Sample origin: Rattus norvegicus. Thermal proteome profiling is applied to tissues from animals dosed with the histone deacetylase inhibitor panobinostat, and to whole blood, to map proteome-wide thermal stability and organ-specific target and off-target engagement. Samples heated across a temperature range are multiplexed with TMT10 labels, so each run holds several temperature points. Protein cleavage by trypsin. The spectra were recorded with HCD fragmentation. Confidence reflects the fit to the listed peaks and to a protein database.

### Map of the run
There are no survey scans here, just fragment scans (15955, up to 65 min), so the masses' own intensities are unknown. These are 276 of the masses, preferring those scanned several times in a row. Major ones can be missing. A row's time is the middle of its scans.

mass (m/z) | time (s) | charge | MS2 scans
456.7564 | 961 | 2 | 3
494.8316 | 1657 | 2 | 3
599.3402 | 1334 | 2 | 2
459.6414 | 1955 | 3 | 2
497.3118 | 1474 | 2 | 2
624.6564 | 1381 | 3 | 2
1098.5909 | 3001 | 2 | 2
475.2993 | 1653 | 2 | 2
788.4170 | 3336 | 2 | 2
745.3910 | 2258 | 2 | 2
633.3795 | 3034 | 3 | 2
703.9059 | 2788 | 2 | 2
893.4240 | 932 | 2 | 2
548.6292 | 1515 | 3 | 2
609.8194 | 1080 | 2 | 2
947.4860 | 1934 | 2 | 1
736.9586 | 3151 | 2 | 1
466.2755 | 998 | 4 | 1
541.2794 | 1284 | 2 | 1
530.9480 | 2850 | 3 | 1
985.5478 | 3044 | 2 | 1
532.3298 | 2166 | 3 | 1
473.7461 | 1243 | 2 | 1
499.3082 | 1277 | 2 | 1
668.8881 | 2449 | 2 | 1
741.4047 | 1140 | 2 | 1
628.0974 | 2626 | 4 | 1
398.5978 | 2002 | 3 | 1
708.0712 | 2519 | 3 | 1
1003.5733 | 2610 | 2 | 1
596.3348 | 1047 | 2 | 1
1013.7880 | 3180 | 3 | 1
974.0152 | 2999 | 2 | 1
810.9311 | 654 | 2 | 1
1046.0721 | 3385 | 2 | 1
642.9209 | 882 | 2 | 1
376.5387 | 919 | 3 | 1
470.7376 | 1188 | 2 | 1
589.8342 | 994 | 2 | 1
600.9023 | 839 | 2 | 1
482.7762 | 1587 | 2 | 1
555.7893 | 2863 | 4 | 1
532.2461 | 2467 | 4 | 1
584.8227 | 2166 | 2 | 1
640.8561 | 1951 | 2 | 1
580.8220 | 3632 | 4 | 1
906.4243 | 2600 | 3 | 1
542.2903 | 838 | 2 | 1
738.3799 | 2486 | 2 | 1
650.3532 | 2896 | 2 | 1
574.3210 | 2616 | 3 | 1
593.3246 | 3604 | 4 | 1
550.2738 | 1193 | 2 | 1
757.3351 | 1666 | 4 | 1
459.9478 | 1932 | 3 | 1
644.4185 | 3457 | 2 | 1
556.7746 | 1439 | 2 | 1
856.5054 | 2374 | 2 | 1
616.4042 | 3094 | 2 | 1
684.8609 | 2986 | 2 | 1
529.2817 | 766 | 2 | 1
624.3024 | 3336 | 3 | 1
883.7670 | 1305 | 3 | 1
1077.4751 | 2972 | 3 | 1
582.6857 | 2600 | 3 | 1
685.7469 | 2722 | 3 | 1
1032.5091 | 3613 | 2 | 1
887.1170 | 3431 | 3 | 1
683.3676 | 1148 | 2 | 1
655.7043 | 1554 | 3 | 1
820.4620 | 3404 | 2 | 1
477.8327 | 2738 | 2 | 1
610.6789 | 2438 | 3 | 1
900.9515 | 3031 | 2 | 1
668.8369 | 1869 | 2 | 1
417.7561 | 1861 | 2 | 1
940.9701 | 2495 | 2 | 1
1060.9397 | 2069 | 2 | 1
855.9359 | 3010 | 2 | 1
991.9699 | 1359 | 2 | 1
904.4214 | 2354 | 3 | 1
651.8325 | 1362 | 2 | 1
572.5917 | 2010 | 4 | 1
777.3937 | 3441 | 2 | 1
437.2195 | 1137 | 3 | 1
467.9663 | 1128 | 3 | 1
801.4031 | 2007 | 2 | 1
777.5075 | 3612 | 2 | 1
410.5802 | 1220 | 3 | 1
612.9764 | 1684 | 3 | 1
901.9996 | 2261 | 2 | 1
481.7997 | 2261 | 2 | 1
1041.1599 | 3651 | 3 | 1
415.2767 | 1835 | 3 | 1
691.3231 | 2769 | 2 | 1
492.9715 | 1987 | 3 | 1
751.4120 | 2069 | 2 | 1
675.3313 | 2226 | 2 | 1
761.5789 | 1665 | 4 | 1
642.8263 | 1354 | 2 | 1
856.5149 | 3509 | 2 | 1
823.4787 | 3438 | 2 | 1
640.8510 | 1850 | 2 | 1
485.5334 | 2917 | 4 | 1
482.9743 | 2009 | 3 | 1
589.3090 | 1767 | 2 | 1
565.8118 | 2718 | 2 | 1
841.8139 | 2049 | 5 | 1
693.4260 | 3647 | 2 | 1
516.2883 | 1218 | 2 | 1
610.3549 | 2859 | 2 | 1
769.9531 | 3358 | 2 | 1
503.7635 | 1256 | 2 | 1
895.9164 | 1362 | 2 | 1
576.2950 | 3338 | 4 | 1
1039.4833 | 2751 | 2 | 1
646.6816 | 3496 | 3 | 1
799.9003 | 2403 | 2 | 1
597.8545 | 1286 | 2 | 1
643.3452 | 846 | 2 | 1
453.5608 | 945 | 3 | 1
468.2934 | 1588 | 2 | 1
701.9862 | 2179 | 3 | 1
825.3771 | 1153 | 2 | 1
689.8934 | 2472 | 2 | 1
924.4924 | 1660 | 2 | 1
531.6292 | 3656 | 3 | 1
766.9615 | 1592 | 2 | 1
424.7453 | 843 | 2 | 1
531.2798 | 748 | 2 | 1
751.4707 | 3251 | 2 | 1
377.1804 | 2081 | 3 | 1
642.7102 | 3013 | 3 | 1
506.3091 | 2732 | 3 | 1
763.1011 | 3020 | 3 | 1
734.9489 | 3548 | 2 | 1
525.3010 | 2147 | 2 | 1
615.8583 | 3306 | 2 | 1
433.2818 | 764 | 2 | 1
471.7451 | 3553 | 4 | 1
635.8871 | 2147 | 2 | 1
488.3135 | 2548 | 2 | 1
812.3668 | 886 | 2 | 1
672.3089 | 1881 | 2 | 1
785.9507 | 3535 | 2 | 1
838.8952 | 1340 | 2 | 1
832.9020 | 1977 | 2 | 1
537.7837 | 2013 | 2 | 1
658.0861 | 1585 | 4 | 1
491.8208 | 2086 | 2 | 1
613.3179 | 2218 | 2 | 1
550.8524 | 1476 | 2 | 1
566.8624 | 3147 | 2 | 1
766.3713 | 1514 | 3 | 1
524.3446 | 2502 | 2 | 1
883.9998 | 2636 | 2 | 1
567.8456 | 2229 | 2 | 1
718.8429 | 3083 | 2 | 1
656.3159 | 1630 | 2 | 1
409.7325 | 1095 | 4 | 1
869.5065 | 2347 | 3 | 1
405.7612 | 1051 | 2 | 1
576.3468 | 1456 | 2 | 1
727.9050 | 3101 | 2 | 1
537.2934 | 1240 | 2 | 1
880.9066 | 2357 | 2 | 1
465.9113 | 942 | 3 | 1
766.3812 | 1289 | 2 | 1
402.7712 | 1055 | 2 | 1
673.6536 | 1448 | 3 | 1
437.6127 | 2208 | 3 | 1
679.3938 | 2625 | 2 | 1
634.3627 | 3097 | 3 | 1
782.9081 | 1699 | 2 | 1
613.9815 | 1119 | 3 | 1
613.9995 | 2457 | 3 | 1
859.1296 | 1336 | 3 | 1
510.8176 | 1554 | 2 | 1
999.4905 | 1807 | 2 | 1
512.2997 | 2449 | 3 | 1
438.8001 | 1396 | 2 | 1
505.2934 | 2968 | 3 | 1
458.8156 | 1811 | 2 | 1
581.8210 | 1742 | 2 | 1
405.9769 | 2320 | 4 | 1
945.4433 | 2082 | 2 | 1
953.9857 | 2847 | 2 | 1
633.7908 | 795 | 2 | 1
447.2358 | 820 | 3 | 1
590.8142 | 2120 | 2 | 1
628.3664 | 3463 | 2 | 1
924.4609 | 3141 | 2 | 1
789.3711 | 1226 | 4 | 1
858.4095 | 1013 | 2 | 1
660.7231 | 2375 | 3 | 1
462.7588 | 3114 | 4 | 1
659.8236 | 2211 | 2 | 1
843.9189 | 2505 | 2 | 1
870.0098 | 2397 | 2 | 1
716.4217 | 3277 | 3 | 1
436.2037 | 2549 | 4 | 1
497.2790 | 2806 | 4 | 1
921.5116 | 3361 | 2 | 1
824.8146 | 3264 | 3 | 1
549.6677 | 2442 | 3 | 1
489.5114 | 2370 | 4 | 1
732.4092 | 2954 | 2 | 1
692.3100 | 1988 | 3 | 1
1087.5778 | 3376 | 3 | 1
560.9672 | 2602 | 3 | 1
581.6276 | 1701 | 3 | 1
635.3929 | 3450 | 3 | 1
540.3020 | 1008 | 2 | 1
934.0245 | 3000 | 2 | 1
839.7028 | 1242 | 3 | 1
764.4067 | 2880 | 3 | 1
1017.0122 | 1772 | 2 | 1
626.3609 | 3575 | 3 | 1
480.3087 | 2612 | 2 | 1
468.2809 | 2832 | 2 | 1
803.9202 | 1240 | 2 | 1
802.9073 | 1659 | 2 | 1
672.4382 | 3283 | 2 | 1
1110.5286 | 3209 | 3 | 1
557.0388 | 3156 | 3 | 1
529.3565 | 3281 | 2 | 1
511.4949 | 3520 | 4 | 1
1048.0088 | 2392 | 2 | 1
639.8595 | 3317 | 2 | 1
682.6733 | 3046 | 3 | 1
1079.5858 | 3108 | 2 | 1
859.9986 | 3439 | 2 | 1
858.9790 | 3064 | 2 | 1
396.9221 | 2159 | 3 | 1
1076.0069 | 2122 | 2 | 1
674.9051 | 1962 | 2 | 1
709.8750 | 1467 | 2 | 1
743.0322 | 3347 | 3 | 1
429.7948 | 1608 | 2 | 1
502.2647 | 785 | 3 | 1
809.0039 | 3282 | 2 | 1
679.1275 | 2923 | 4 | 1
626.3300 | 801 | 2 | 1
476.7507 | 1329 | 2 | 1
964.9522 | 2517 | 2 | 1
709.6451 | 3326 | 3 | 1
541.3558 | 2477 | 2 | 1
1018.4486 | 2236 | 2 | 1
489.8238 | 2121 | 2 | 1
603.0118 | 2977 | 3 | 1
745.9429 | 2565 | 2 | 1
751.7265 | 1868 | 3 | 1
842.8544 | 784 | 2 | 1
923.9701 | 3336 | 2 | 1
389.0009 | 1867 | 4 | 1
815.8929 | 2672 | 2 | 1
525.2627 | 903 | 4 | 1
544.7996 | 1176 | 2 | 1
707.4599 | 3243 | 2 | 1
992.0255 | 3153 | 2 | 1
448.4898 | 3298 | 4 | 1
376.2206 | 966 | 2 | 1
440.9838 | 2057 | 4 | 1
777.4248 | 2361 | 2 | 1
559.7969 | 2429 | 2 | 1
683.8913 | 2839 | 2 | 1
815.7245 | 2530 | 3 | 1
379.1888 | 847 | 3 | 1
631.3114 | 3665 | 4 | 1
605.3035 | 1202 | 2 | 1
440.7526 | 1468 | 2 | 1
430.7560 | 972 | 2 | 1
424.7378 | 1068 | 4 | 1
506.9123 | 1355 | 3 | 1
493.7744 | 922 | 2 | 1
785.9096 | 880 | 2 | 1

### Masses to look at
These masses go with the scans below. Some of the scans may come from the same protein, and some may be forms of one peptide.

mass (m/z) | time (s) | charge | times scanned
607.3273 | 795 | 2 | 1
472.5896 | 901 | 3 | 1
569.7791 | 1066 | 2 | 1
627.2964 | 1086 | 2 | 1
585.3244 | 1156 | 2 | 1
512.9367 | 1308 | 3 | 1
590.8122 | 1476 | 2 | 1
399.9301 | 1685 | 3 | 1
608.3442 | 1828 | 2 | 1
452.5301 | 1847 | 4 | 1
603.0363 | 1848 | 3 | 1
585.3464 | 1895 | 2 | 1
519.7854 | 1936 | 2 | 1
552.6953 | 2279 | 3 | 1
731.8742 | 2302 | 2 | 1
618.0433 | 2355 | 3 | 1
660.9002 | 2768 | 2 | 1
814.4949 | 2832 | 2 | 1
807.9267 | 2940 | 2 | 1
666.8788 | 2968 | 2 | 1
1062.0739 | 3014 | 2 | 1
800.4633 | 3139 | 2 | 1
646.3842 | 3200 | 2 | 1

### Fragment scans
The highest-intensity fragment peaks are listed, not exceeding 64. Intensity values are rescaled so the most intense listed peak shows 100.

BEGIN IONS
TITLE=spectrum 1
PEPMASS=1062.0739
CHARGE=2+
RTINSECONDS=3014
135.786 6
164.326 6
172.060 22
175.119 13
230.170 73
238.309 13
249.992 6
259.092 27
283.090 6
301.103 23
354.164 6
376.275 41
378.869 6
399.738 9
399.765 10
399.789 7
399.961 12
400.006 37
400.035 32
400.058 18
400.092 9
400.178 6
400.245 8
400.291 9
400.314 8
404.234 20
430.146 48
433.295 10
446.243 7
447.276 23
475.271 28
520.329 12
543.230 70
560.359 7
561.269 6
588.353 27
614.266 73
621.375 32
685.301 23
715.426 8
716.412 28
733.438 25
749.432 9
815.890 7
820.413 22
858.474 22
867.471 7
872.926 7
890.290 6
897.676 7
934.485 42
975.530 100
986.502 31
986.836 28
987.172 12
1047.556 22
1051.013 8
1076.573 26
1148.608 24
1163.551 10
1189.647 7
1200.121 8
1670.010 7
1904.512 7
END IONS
Possible sequences:
1. (tmt)-SSALQW(diox)LTPEQTSGK(tmt) (confidence 0.90)
Peak assignments: y1 (376.275), y2 (433.295), y3 (520.329), y4 (621.375), y5 (749.432), y7 (975.530), y8 (1076.573), y9 (1189.647), b2 (404.234), b3 (475.271), b4 (588.353), b5 (716.412), b6 (934.485), b7 (1047.556), b8 (1148.608), a3 (447.276), a4 (560.359), internal QW(diox)LT (561.269), cleaved tag (230.170)

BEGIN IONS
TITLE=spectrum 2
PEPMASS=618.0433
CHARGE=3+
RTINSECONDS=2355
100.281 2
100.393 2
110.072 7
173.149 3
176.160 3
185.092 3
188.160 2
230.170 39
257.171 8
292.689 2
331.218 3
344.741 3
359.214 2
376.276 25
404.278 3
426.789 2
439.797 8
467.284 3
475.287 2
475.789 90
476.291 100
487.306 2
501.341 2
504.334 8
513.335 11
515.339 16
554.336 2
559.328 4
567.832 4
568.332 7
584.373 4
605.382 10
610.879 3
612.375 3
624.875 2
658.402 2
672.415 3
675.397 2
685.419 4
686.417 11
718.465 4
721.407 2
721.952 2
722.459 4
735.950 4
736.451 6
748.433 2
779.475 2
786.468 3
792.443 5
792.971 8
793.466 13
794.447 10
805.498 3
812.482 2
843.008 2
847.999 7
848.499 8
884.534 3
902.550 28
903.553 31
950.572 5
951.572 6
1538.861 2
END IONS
Possible sequences:
1. (tmt)-TK(tmt)FDPSLTQK(tmt) (confidence 0.99)
Peak assignments: y1 (376.276), y2 (504.334), y3 (605.382), y4 (718.465), y5 (805.498), y6 (902.550), b1 (331.218), b2 2+ (344.741), b4 (950.572), b4 2+ (475.789), b6 2+ (567.832), y2-NH3 (487.306), y6-H2O (884.534), cleaved tag (230.170), b4 2+ isotope (476.291), y6 isotope (903.553), b4 isotope (951.572)

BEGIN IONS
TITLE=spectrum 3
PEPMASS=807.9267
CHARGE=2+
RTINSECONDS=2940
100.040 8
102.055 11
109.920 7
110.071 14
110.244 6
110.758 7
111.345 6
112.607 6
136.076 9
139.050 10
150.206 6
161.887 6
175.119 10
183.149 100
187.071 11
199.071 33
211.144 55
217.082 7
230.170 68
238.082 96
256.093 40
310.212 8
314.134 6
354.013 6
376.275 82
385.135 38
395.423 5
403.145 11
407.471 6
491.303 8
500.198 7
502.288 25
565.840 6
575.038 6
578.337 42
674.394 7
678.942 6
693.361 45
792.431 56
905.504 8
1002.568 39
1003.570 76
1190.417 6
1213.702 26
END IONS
Possible sequences:
1. (ac)-GSSEPLPIVDSDK(tmt) (confidence 0.99)
Peak assignments: y1 (376.275), y2 (491.303), y3 (578.337), y4 (693.361), y5 (792.431), y7 (1002.568), b1 (100.040), b2 (187.071), b4 (403.145), b5 (500.198), b3-H2O (256.093), b4-H2O (385.135), internal PIV (310.212), internal SEP (314.134), imm. E (102.055), cleaved tag (230.170)

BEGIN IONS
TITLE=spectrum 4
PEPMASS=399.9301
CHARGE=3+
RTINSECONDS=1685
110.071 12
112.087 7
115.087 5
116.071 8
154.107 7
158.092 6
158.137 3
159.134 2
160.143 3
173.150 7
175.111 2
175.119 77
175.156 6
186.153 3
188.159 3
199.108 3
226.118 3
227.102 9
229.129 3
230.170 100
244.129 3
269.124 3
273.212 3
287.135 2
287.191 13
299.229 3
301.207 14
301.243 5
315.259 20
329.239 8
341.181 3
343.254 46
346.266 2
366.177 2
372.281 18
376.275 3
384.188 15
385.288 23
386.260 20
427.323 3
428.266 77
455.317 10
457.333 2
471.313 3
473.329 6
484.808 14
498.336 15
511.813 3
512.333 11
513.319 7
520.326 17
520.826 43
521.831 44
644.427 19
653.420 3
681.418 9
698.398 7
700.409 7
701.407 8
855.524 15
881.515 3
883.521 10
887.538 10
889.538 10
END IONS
Possible sequences: none found

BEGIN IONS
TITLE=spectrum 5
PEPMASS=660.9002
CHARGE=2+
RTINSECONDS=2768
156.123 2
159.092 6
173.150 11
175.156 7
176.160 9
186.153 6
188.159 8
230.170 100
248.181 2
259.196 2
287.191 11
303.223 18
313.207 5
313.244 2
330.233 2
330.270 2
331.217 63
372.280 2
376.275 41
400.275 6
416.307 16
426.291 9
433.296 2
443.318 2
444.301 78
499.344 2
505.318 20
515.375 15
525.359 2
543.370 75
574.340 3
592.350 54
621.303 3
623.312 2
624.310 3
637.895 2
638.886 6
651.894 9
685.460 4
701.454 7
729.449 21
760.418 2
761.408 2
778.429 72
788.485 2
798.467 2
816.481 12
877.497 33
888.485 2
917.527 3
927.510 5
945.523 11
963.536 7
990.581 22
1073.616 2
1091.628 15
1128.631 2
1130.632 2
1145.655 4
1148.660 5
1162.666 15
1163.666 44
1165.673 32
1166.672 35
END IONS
Possible sequences:
1. (tmt)-TLVWSEK(tmt) (confidence 0.99)
Peak assignments: y1 (376.275), y2 (505.318), y3 (592.350), y4 (778.429), y5 (877.497), y6 (990.581), b1 (331.217), b2 (444.301), b3 (543.370), b4 (729.449), b5 (816.481), b6 (945.523), y3-H2O (574.340), y4-H2O (760.418), y4-NH3 (761.408), b2-H2O (426.291), b3-H2O (525.359), b5-H2O (798.467), b6-H2O (927.510), a1 (303.223), a2 (416.307), a3 (515.375), a4 (701.454), a5 (788.485), a6 (917.527), p-H2O 2+ (651.894), imm. W (159.092), cleaved tag (230.170)

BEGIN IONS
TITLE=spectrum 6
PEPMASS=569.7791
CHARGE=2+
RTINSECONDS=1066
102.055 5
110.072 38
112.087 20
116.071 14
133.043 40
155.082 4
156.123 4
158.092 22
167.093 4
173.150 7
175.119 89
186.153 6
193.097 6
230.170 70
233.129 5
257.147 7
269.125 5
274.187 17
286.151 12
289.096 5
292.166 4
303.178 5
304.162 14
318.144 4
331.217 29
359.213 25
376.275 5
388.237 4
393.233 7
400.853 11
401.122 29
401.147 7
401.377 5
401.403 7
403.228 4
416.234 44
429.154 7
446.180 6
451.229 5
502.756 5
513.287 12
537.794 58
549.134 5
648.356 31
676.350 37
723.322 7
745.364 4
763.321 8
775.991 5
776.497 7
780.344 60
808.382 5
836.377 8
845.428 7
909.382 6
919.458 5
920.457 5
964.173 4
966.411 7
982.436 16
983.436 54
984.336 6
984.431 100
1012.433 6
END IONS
Possible sequences:
1. (tmt)-EGPYC(cam)QR (confidence 0.98)
Peak assignments: y1 (175.119), y2 (303.178), y5 (723.322), y6 (780.344), b1 (359.213), b2 (416.234), b3 (513.287), b4 (676.350), b5 (836.377), y1-NH3 (158.092), y2-NH3 (286.151), y3-NH3 (446.180), y6-NH3 (763.321), a1 (331.217), a2 (388.237), a4 (648.356), a5 (808.382), internal GPY (318.144), imm. E (102.055), imm. R-NH3 (112.087), imm. C(cam) (133.043), cleaved tag (230.170)

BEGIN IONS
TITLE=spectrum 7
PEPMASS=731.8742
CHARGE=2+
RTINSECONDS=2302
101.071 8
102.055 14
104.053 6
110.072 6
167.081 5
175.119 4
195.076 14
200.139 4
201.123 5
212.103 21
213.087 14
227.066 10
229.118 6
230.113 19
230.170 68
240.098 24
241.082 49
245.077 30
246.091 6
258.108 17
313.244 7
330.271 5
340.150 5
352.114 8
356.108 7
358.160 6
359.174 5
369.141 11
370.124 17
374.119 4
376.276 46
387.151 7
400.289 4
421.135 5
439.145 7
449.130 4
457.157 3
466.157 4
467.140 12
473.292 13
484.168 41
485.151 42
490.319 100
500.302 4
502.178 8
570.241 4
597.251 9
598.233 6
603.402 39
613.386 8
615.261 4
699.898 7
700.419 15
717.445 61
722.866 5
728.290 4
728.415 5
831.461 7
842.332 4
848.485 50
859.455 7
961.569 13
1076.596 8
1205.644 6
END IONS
Possible sequences:
1. QEEDLMNINK(tmt) (confidence 0.99)
Peak assignments: y1 (376.276), y2 (490.319), y3 (603.402), y4 (717.445), y5 (848.485), y6 (961.569), y7 (1076.596), y8 (1205.644), b2 (258.108), b3 (387.151), b4 (502.178), b5 (615.261), y2-NH3 (473.292), y4-NH3 (700.419), y5-NH3 (831.461), b2-H2O (240.098), b2-NH3 (241.082), b3-H2O (369.141), b3-NH3 (370.124), b4-H2O (484.168), b4-NH3 (485.151), b5-H2O (597.251), b5-NH3 (598.233), b6-H2O (728.290), b7-H2O (842.332), a1 (101.071), a2 (230.113), p-H2O 2+ (722.866), internal DL-CO (201.123), internal ED-H2O (227.066), internal DL (229.118), internal ED (245.077), internal MN (246.091), internal EDL-H2O (340.150), internal EED-H2O (356.108), internal EDL (358.160), internal LMN (359.174), internal EED (374.119), imm. E (102.055), imm. M (104.053), cleaved tag (230.170)

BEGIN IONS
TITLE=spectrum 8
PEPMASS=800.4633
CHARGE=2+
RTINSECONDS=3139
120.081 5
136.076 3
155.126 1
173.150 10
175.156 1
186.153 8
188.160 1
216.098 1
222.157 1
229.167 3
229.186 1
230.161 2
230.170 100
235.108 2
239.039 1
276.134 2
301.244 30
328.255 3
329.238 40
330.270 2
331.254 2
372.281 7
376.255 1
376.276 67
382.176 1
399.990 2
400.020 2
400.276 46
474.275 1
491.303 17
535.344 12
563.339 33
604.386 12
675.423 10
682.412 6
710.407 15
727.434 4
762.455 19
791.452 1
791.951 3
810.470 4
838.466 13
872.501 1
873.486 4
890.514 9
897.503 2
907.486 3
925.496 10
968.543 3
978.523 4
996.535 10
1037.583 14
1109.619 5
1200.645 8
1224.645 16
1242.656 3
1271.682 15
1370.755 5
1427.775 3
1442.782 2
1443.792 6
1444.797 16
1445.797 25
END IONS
Possible sequences:
1. (tmt)-VAYFQSALDK(tmt) (confidence 0.99)
Peak assignments: y1 (376.276), y2 (491.303), y3 (604.386), y4 (675.423), y5 (762.455), y6 (890.514), y7 (1037.583), y8 (1200.645), y9 (1271.682), b1 (329.238), b2 (400.276), b3 (563.339), b4 (710.407), b5 (838.466), b6 (925.496), b7 (996.535), b8 (1109.619), b9 (1224.645), y2-NH3 (474.275), y6-H2O (872.501), y6-NH3 (873.486), b6-H2O (907.486), b7-H2O (978.523), a1 (301.244), a2 (372.281), a3 (535.344), a4 (682.412), a5 (810.470), a6 (897.503), a7 (968.543), p-H2O 2+ (791.452), p-NH3 2+ (791.951), internal QS (216.098), internal AY (235.108), internal FQ (276.134), internal AYF (382.176), imm. F (120.081), imm. Y (136.076), cleaved tag (230.170)

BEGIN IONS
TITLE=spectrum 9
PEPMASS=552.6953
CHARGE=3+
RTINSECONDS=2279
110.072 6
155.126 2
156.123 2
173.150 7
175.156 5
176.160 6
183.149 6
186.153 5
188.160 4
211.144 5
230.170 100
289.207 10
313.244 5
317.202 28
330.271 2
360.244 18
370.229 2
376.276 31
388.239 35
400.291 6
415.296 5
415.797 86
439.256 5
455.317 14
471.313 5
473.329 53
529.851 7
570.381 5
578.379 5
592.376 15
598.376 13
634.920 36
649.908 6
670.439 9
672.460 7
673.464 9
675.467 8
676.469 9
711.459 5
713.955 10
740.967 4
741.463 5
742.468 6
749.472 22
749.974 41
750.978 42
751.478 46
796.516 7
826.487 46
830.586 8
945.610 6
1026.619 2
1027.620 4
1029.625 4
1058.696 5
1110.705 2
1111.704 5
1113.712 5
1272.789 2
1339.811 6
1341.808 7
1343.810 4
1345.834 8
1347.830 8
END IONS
Possible sequences:
1. (tmt)-SAPILDK(tmt)PK(tmt) (confidence 0.99)
Peak assignments: y1 (376.276), y2 (473.329), y3 (830.586), y3 2+ (415.797), y4 (945.610), y5 (1058.696), y5 2+ (529.851), y7 2+ (634.920), y8 2+ (670.439), b1 (317.202), b2 (388.239), b4 (598.376), b5 (711.459), b6 (826.487), b7 2+ (592.376), y2-H2O (455.317), b2-H2O (370.229), a1 (289.207), a2 (360.244), a4 (570.381), internal PI-CO (183.149), internal PI (211.144), internal PILD (439.256), internal PILDK(tmt) (796.516), cleaved tag (230.170)

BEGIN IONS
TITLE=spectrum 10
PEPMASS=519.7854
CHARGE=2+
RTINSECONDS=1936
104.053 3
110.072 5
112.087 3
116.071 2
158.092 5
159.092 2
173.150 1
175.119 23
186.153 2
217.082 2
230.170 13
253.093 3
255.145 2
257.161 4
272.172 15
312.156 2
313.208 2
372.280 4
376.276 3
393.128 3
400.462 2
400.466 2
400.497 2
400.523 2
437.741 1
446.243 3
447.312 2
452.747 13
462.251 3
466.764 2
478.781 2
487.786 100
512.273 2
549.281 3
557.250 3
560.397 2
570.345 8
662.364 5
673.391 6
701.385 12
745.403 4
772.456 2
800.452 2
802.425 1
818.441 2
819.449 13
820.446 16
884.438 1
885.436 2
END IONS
Possible sequences:
1. (tmt)-M(ox)LSGMVR (confidence 0.90)
Peak assignments: y1 (175.119), y4 (462.251), y5 (549.281), y6 (662.364), y1-NH3 (158.092), y2-NH3 (257.161), b4-CH4SO (570.345), b5-CH4SO (701.385), b6-CH4SO (800.452), p-CH4SO 2+ (487.786), imm. M (104.053), imm. R-NH3 (112.087), cleaved tag (230.170)

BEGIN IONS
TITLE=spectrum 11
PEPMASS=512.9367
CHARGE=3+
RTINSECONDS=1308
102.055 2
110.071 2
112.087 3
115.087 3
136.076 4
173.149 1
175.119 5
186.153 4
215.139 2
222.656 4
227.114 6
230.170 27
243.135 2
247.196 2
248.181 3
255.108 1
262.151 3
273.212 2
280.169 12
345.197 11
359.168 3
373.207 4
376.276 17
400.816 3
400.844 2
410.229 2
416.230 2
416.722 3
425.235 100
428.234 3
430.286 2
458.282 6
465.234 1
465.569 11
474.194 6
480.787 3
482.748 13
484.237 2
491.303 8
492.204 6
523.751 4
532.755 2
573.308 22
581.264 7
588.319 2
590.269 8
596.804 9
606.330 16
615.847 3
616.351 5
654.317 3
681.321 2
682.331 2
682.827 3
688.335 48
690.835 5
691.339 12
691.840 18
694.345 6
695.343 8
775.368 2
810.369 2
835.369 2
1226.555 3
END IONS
Possible sequences:
1. (tmt)-DLDDSRDDK(tmt) (confidence 0.99)
Peak assignments: y1 (376.276), y2 (491.303), y3 (606.330), y5 2+ (425.235), y6 2+ (482.748), y8 2+ (596.804), b1 (345.197), b2 (458.282), b3 (573.308), b4 (688.335), b5 (775.368), b7 2+ (523.751), b8 2+ (581.264), y3-H2O (588.319), y4-NH3 2+ (373.207), y5-H2O 2+ (416.230), y5-NH3 2+ (416.722), a2 (430.286), internal DSR (359.168), internal DDSR (474.194), imm. R-NH3 (112.087), cleaved tag (230.170)

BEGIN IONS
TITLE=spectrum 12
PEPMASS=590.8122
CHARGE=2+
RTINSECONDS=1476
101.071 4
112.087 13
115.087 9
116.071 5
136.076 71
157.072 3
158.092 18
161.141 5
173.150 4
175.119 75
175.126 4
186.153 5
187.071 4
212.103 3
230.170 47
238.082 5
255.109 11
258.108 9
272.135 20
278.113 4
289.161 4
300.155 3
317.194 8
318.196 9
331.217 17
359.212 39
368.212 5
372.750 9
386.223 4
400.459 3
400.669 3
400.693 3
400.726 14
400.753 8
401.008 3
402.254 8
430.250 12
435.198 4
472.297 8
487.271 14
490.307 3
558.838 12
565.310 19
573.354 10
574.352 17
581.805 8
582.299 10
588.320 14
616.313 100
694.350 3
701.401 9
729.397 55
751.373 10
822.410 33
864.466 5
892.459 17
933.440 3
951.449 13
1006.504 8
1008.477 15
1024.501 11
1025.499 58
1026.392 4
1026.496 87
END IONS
Possible sequences:
1. (tmt)-EAGELYNR (confidence 0.99)
Peak assignments: y1 (175.119), y2 (289.161), y4 (565.310), y5 (694.350), y6 (751.373), y7 (822.410), b1 (359.212), b2 (430.250), b3 (487.271), b4 (616.313), b5 (729.397), b6 (892.459), b7 (1006.504), y1-NH3 (158.092), y2-NH3 (272.135), y3-NH3 (435.198), a1 (331.217), a2 (402.254), a4 (588.320), a5 (701.401), a6 (864.466), p-H2O 2+ (581.805), p-NH3 2+ (582.299), internal GE (187.071), internal AGE (258.108), internal YN (278.113), internal GEL (300.155), imm. R-NH3 (112.087), imm. Y (136.076), cleaved tag (230.170)

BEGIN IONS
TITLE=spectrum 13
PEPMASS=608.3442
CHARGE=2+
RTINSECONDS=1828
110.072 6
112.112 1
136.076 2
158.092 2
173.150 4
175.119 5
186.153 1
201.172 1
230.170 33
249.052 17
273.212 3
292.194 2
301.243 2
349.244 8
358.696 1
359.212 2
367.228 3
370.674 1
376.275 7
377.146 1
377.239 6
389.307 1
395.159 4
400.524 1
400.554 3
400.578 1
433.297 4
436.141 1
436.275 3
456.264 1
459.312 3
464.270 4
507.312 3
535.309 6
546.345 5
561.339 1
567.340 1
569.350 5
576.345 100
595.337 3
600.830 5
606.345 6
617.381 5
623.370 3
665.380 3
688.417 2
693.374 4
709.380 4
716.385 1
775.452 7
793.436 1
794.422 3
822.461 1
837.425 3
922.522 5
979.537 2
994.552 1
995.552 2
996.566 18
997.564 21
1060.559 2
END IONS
Possible sequences:
1. (tmt)-FSAASM(ox)K(tmt) (confidence 0.90)
Peak assignments: y1 (376.275), b1 (377.239), b2 (464.270), b3 (535.309), b4 (606.345), b5 (693.374), y2-CH4SO (459.312), y3-CH4SO (546.345), y4-CH4SO (617.381), y5-CH4SO (688.417), y6-CH4SO (775.452), a1 (349.244), a2 (436.275), a3 (507.312), a5 (665.380), p-CH4SO 2+ (576.345), cleaved tag (230.170)

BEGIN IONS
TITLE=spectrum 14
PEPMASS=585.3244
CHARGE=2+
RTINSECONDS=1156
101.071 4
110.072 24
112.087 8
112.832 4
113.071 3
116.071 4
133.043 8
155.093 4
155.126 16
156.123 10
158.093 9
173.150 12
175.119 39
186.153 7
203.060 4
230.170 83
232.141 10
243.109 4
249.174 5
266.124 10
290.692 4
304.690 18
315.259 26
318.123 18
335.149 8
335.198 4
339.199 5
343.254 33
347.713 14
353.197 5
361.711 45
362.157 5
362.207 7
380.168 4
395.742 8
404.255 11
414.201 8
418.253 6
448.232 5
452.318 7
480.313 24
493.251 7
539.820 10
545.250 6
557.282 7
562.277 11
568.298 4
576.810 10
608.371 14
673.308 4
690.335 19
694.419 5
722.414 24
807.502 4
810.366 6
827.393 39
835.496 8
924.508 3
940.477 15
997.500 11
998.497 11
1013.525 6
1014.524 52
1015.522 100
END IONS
Possible sequences:
1. (tmt)-LHQNIC(cam)R (confidence 0.99)
Peak assignments: y1 (175.119), y2 (335.149), y3 (448.232), y4 (562.277), y5 (690.335), y6 (827.393), y6 2+ (414.201), b1 (343.254), b2 (480.313), b3 (608.371), b4 (722.414), b4 2+ (361.711), b5 (835.496), b5 2+ (418.253), y1-NH3 (158.093), y2-NH3 (318.123), y4-NH3 (545.250), y5-NH3 (673.308), y6-NH3 (810.366), b4-NH3 2+ (353.197), a1 (315.259), a2 (452.318), a4 (694.419), a5 (807.502), p-NH3 2+ (576.810), internal QN (243.109), internal HQ (266.124), internal HQN (380.168), internal HQNI (493.251), imm. Q (101.071), imm. H (110.072), imm. R-NH3 (112.087), imm. C(cam) (133.043), cleaved tag (230.170)

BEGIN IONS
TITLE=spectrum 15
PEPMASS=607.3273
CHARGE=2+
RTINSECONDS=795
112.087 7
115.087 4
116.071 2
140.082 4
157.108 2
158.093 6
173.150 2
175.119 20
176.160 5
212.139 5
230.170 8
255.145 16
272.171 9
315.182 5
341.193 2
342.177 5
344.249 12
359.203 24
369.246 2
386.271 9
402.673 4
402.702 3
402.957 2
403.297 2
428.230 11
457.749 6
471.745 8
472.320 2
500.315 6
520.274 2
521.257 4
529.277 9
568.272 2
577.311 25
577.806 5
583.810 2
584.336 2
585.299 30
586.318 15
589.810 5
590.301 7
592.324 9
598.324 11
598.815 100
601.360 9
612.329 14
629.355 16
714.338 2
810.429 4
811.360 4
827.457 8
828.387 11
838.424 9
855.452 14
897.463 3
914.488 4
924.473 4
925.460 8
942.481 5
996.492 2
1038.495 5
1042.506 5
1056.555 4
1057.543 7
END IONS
Possible sequences:
1. (tmt)-RNEPESPR (confidence 0.99)
Peak assignments: y1 (175.119), y2 (272.171), y3 (359.203), y5 (585.299), y6 (714.338), y7 (828.387), b1 (386.271), b2 (500.315), b3 (629.355), b5 (855.452), b5 2+ (428.230), b6 (942.481), b6 2+ (471.745), b7 2+ (520.274), y1-H2O (157.108), y1-NH3 (158.093), y2-NH3 (255.145), y3-H2O (341.193), y3-NH3 (342.177), y5-NH3 (568.272), y7-NH3 (811.360), b3-NH3 (612.329), b5-NH3 (838.424), b6-H2O (924.473), b6-NH3 (925.460), a2 (472.320), a3 (601.360), a5 (827.457), a6 (914.488), p-H2O 2+ (598.324), p-NH3 2+ (598.815), imm. R-NH3 (112.087), cleaved tag (230.170)

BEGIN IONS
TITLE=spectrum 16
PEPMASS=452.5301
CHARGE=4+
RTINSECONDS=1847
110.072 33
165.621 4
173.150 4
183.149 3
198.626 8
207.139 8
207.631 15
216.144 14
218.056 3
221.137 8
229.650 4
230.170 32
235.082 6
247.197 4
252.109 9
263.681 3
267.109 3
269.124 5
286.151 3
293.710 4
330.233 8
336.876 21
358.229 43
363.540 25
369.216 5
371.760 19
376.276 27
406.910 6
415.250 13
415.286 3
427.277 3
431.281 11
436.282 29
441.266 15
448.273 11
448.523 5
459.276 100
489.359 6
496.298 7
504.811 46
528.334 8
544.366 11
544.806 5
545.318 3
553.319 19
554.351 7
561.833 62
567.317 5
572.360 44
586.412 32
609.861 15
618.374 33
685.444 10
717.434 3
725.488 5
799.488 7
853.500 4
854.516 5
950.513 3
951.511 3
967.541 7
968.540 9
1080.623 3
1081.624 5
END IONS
Possible sequences:
1. (tmt)-QTLLNHERPIK(tmt) (confidence 0.99)
Peak assignments: y1 (376.276), y2 (489.359), y3 (586.412), y3 2+ (293.710), y4 2+ (371.760), y5 2+ (436.282), y6 2+ (504.811), y6 3+ (336.876), y7 2+ (561.833), y8 2+ (618.374), b1 (358.229), b2 (459.276), b3 (572.360), b4 (685.444), b5 (799.488), y4-NH3 (725.488), y5-H2O 2+ (427.277), y6-NH3 2+ (496.298), y7-NH3 2+ (553.319), y8-NH3 2+ (609.861), b2-H2O (441.266), b3-H2O (554.351), a1 (330.233), a2 (431.281), a3 (544.366), p-NH3 4+ (448.273), internal NH (252.109), internal HE (267.109), internal ER (286.151), imm. H (110.072), cleaved tag (230.170), p-NH3 4+ isotope (448.523)

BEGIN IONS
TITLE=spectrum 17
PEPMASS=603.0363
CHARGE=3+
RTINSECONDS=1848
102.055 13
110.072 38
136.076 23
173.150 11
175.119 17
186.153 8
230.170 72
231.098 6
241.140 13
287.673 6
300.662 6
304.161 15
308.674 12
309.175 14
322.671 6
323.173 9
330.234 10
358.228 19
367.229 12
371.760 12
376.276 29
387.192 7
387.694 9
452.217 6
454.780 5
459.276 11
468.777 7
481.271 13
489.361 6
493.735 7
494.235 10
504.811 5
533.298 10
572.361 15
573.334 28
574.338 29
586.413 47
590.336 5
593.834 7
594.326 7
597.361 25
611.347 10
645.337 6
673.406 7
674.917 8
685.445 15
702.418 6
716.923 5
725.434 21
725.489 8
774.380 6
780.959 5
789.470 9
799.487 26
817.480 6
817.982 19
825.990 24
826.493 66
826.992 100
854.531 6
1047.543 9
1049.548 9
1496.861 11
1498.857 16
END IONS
The same neutral mass as scan 16, at another charge and at about the same time. The peaks in common include that scan's b3, b4, b5, y1, y2, y3, y4 2+ and y6 2+.
Possible sequences:
1. (tmt)-QTLLNHERPIK(tmt) (confidence 0.99)
Peak assignments: y1 (376.276), y2 (489.361), y3 (586.413), y4 2+ (371.760), y6 2+ (504.811), y9 2+ (674.917), y10 2+ (725.434), b1 (358.228), b2 (459.276), b3 (572.361), b4 (685.445), b5 (799.487), b6 2+ (468.777), b7 2+ (533.298), b8 2+ (611.347), y4-NH3 (725.489), y5-NH3 (854.531), y10-NH3 2+ (716.923), a1 (330.234), p-NH3 3+ (597.361), internal LNHE (494.235), imm. E (102.055), imm. H (110.072), cleaved tag (230.170)

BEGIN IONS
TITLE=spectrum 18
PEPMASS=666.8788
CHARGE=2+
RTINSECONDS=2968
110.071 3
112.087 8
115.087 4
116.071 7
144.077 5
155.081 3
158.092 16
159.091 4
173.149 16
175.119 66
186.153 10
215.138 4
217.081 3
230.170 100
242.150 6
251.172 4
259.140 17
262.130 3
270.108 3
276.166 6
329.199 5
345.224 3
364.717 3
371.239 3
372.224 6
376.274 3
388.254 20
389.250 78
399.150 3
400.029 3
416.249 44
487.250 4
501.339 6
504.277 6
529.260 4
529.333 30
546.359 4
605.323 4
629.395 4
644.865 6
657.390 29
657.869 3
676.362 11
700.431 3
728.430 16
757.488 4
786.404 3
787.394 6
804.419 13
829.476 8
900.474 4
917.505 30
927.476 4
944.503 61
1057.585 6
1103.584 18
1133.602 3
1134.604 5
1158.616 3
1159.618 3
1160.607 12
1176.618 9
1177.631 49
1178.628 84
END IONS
Possible sequences:
1. (tmt)-WLQATDLTR (confidence 0.99)
Peak assignments: y1 (175.119), y2 (276.166), y3 (389.250), y4 (504.277), y5 (605.323), y6 (676.362), y7 (804.419), y8 (917.505), b1 (416.249), b2 (529.333), b3 (657.390), b4 (728.430), b5 (829.476), b6 (944.503), b7 (1057.585), y1-NH3 (158.092), y2-NH3 (259.140), y3-H2O (371.239), y3-NH3 (372.224), y4-NH3 (487.250), y7-H2O (786.404), y7-NH3 (787.394), y8-NH3 (900.474), b6-NH3 (927.476), a1 (388.254), a2 (501.339), a3 (629.395), a4 (700.431), p-H2O 2+ (657.869), internal LT (215.138), internal TD (217.081), internal LQ (242.150), imm. R-NH3 (112.087), imm. W (159.091), cleaved tag (230.170)

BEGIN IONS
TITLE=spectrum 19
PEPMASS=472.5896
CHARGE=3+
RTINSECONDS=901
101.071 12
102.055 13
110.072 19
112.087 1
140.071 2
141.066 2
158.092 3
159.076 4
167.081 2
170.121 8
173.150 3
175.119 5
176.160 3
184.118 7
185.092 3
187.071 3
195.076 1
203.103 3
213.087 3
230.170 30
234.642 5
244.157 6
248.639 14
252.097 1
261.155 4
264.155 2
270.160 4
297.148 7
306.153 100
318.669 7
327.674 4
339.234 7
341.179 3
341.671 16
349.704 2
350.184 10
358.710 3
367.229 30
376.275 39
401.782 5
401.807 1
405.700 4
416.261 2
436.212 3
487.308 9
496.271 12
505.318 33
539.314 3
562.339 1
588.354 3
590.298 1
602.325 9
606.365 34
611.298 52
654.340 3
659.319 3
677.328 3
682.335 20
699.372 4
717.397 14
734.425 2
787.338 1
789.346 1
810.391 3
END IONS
Possible sequences:
1. (tmt)-HEN(deam)AQTEK(tmt) (confidence 0.99)
Peak assignments: y1 (376.275), y2 (505.318), y3 (606.365), y4 (734.425), b1 (367.229), b1 2+ (184.118), b2 (496.271), b2 2+ (248.639), b3 (611.298), b3 2+ (306.153), b4 (682.335), b4 2+ (341.671), b5 (810.391), b5 2+ (405.700), y2-H2O (487.308), y2-H2O 2+ (244.157), y3-H2O (588.354), y4-NH3 (717.397), y4-H2O 2+ (358.710), b3-H2O 2+ (297.148), a1 (339.234), a4 (654.340), internal N(deam)A-CO (159.076), internal N(deam)A (187.071), imm. Q (101.071), imm. E (102.055), imm. H (110.072), cleaved tag (230.170)

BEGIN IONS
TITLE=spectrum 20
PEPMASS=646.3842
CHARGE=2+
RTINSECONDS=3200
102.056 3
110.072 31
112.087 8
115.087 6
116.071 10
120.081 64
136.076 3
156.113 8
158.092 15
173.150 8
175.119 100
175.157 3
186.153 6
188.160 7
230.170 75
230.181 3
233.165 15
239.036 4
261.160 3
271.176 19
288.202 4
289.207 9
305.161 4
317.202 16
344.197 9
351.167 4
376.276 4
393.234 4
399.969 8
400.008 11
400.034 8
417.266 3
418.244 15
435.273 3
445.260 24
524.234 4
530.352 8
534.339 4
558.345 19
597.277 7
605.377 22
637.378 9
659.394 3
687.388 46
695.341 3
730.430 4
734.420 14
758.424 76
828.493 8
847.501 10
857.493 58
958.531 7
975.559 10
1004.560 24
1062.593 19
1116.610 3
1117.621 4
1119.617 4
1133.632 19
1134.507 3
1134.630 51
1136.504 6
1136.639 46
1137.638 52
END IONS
Possible sequences:
1. (tmt)-SQLEAVFLR (confidence 0.99)
Peak assignments: y1 (175.119), y2 (288.202), y3 (435.273), y4 (534.339), y5 (605.377), y6 (734.420), y7 (847.501), y8 (975.559), b1 (317.202), b2 (445.260), b3 (558.345), b4 (687.388), b5 (758.424), b6 (857.493), b7 (1004.560), y1-NH3 (158.092), y2-NH3 (271.176), y3-NH3 (418.244), y8-NH3 (958.531), a1 (289.207), a2 (417.266), a3 (530.352), a4 (659.394), a5 (730.430), p-H2O 2+ (637.378), internal FL-CO (233.165), internal FL (261.160), imm. E (102.056), imm. R-NH3 (112.087), imm. F (120.081), cleaved tag (230.170)

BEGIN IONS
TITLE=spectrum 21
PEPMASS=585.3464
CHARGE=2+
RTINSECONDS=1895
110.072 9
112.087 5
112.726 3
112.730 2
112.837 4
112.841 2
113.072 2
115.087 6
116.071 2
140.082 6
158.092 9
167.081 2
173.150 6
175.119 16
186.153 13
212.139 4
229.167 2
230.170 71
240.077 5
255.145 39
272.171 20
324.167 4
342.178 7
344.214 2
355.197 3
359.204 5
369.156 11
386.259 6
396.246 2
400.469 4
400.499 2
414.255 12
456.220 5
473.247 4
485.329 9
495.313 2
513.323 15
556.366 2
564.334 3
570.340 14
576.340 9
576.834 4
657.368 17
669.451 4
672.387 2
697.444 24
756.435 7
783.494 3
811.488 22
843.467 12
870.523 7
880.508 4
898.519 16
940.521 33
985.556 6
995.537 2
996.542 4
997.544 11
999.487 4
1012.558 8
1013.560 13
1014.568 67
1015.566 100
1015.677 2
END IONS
Possible sequences:
1. (tmt)-PSVALNSPR (confidence 0.99)
Peak assignments: y1 (175.119), y2 (272.171), y3 (359.204), y4 (473.247), y6 (657.368), y7 (756.435), y8 (843.467), b2 (414.255), b3 (513.323), b5 (697.444), b6 (811.488), b7 (898.519), y1-NH3 (158.092), y2-NH3 (255.145), y3-NH3 (342.178), y4-NH3 (456.220), b2-H2O (396.246), b3-H2O (495.313), b7-H2O (880.508), a2 (386.259), a3 (485.329), a5 (669.451), a6 (783.494), a7 (870.523), p-H2O 2+ (576.340), p-NH3 2+ (576.834), imm. R-NH3 (112.087), cleaved tag (230.170)

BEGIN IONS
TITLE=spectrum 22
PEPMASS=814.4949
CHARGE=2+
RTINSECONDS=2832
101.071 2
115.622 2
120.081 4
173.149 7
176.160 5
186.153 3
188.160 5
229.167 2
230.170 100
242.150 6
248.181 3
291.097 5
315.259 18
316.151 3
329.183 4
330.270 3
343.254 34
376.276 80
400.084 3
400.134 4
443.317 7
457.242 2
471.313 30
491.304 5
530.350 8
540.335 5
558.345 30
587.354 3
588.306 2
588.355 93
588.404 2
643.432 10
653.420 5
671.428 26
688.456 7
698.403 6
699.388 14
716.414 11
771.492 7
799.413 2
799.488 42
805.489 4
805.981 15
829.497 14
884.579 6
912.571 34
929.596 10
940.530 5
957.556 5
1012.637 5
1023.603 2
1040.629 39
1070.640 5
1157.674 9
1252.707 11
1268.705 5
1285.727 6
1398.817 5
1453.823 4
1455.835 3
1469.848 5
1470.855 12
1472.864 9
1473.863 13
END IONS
Possible sequences:
1. (tmt)-LQSLQLQPDK(tmt) (confidence 0.99)
Peak assignments: y1 (376.276), y2 (491.304), y3 (588.355), y4 (716.414), y5 (829.497), y6 (957.556), y7 (1070.640), y8 (1157.674), y9 (1285.727), b1 (343.254), b2 (471.313), b3 (558.345), b4 (671.428), b5 (799.488), b6 (912.571), b7 (1040.629), b9 (1252.707), y4-H2O (698.403), y4-NH3 (699.388), y6-NH3 (940.530), y9-NH3 (1268.705), b3-H2O (540.335), b4-H2O (653.420), b7-NH3 (1023.603), a1 (315.259), a2 (443.317), a3 (530.350), a4 (643.432), a5 (771.492), a6 (884.579), a7 (1012.637), p-H2O 2+ (805.489), p-NH3 2+ (805.981), internal LQ (242.150), internal QSL (329.183), internal QSLQ (457.242), imm. Q (101.071), cleaved tag (230.170)

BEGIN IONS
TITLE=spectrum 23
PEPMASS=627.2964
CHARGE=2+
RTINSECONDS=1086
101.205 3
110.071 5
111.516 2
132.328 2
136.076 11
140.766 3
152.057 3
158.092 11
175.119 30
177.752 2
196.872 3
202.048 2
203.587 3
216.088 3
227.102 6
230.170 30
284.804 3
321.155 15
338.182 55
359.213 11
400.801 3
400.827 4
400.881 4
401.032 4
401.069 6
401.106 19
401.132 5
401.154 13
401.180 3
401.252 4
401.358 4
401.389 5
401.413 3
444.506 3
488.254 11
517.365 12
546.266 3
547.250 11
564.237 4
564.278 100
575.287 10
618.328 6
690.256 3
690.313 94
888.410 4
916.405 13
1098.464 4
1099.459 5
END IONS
Possible sequences:
1. (tmt)-EESDPEYR (confidence 0.98)
Peak assignments: y1 (175.119), y2 (338.182), y4 (564.278), b1 (359.213), b2 (488.254), b3 (575.287), b4 (690.313), b6 (916.405), y1-NH3 (158.092), y2-NH3 (321.155), y4-H2O (546.266), y4-NH3 (547.250), a6 (888.410), internal PE (227.102), imm. Y (136.076), cleaved tag (230.170)

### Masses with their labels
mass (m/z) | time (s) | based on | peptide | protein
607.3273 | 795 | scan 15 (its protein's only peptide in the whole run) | (tmt)-RNEPESPR | Dhx38 (rests on one peptide)
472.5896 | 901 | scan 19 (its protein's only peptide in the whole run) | (tmt)-HEN(deam)AQTEK(tmt) | Rhd (rests on one peptide)
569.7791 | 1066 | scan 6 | (tmt)-EGPYC(cam)QR | Ubr2
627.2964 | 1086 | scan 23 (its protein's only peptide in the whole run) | (tmt)-EESDPEYR | Wdr7 (rests on one peptide)
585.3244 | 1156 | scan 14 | (tmt)-LHQNIC(cam)R | Farsb
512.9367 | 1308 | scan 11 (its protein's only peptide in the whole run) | (tmt)-DLDDSRDDK(tmt) | Ezh2 (rests on one peptide)
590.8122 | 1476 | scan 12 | (tmt)-EAGELYNR | Pdcd11
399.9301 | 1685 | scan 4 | no label | -
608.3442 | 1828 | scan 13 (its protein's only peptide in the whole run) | (tmt)-FSAASM(ox)K(tmt) | Nisch (rests on one peptide)
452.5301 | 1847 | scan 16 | (tmt)-QTLLNHERPIK(tmt) | Fgb
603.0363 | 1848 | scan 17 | (tmt)-QTLLNHERPIK(tmt) | Fgb
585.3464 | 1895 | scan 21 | (tmt)-PSVALNSPR | Scp2
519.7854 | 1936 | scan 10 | (tmt)-M(ox)LSGMVR | Kars1
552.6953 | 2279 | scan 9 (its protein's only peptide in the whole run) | (tmt)-SAPILDK(tmt)PK(tmt) | Wipf1 (rests on one peptide)
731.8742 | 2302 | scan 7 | QEEDLMNINK(tmt) | Serpinf2
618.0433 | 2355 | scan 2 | (tmt)-TK(tmt)FDPSLTQK(tmt) | Serpinf2
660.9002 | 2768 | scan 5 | (tmt)-TLVWSEK(tmt) | Lta4h
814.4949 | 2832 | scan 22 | (tmt)-LQSLQLQPDK(tmt) | Scp2
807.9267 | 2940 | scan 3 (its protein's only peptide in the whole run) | (ac)-GSSEPLPIVDSDK(tmt) | Mknk1 (rests on one peptide)
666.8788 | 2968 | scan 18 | (tmt)-WLQATDLTR | Ubr2
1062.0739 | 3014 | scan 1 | (tmt)-SSALQW(diox)LTPEQTSGK(tmt) | Lta4h
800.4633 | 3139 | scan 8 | (tmt)-VAYFQSALDK(tmt) | Ptpn23
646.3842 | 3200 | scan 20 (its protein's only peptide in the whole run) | (tmt)-SQLEAVFLR | Pld3 (rests on one peptide)

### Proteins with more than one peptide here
- Scans 1 and 5: 2 peptides of Leukotriene A-4 hydrolase (Lta4h, P30349). These scans cover residues 113-127 and 219-225 of its 611 residues.
- Scans 2 and 7: 2 peptides of Serpin family F member 2 (Serpinf2, A0A8I6AQI7). These scans cover residues 267-276 and 313-322 of its 561 residues.
- Scans 6 and 18: 2 peptides of E3 ubiquitin-protein ligase (Ubr2, D5MTH0). These scans cover residues 28-36 and 159-165 of its 1755 residues.
- Scans 21 and 22: 2 peptides of Sterol carrier protein 2 (Scp2, P11915). These scans cover residues 2-10 and 535-544 of its 547 residues.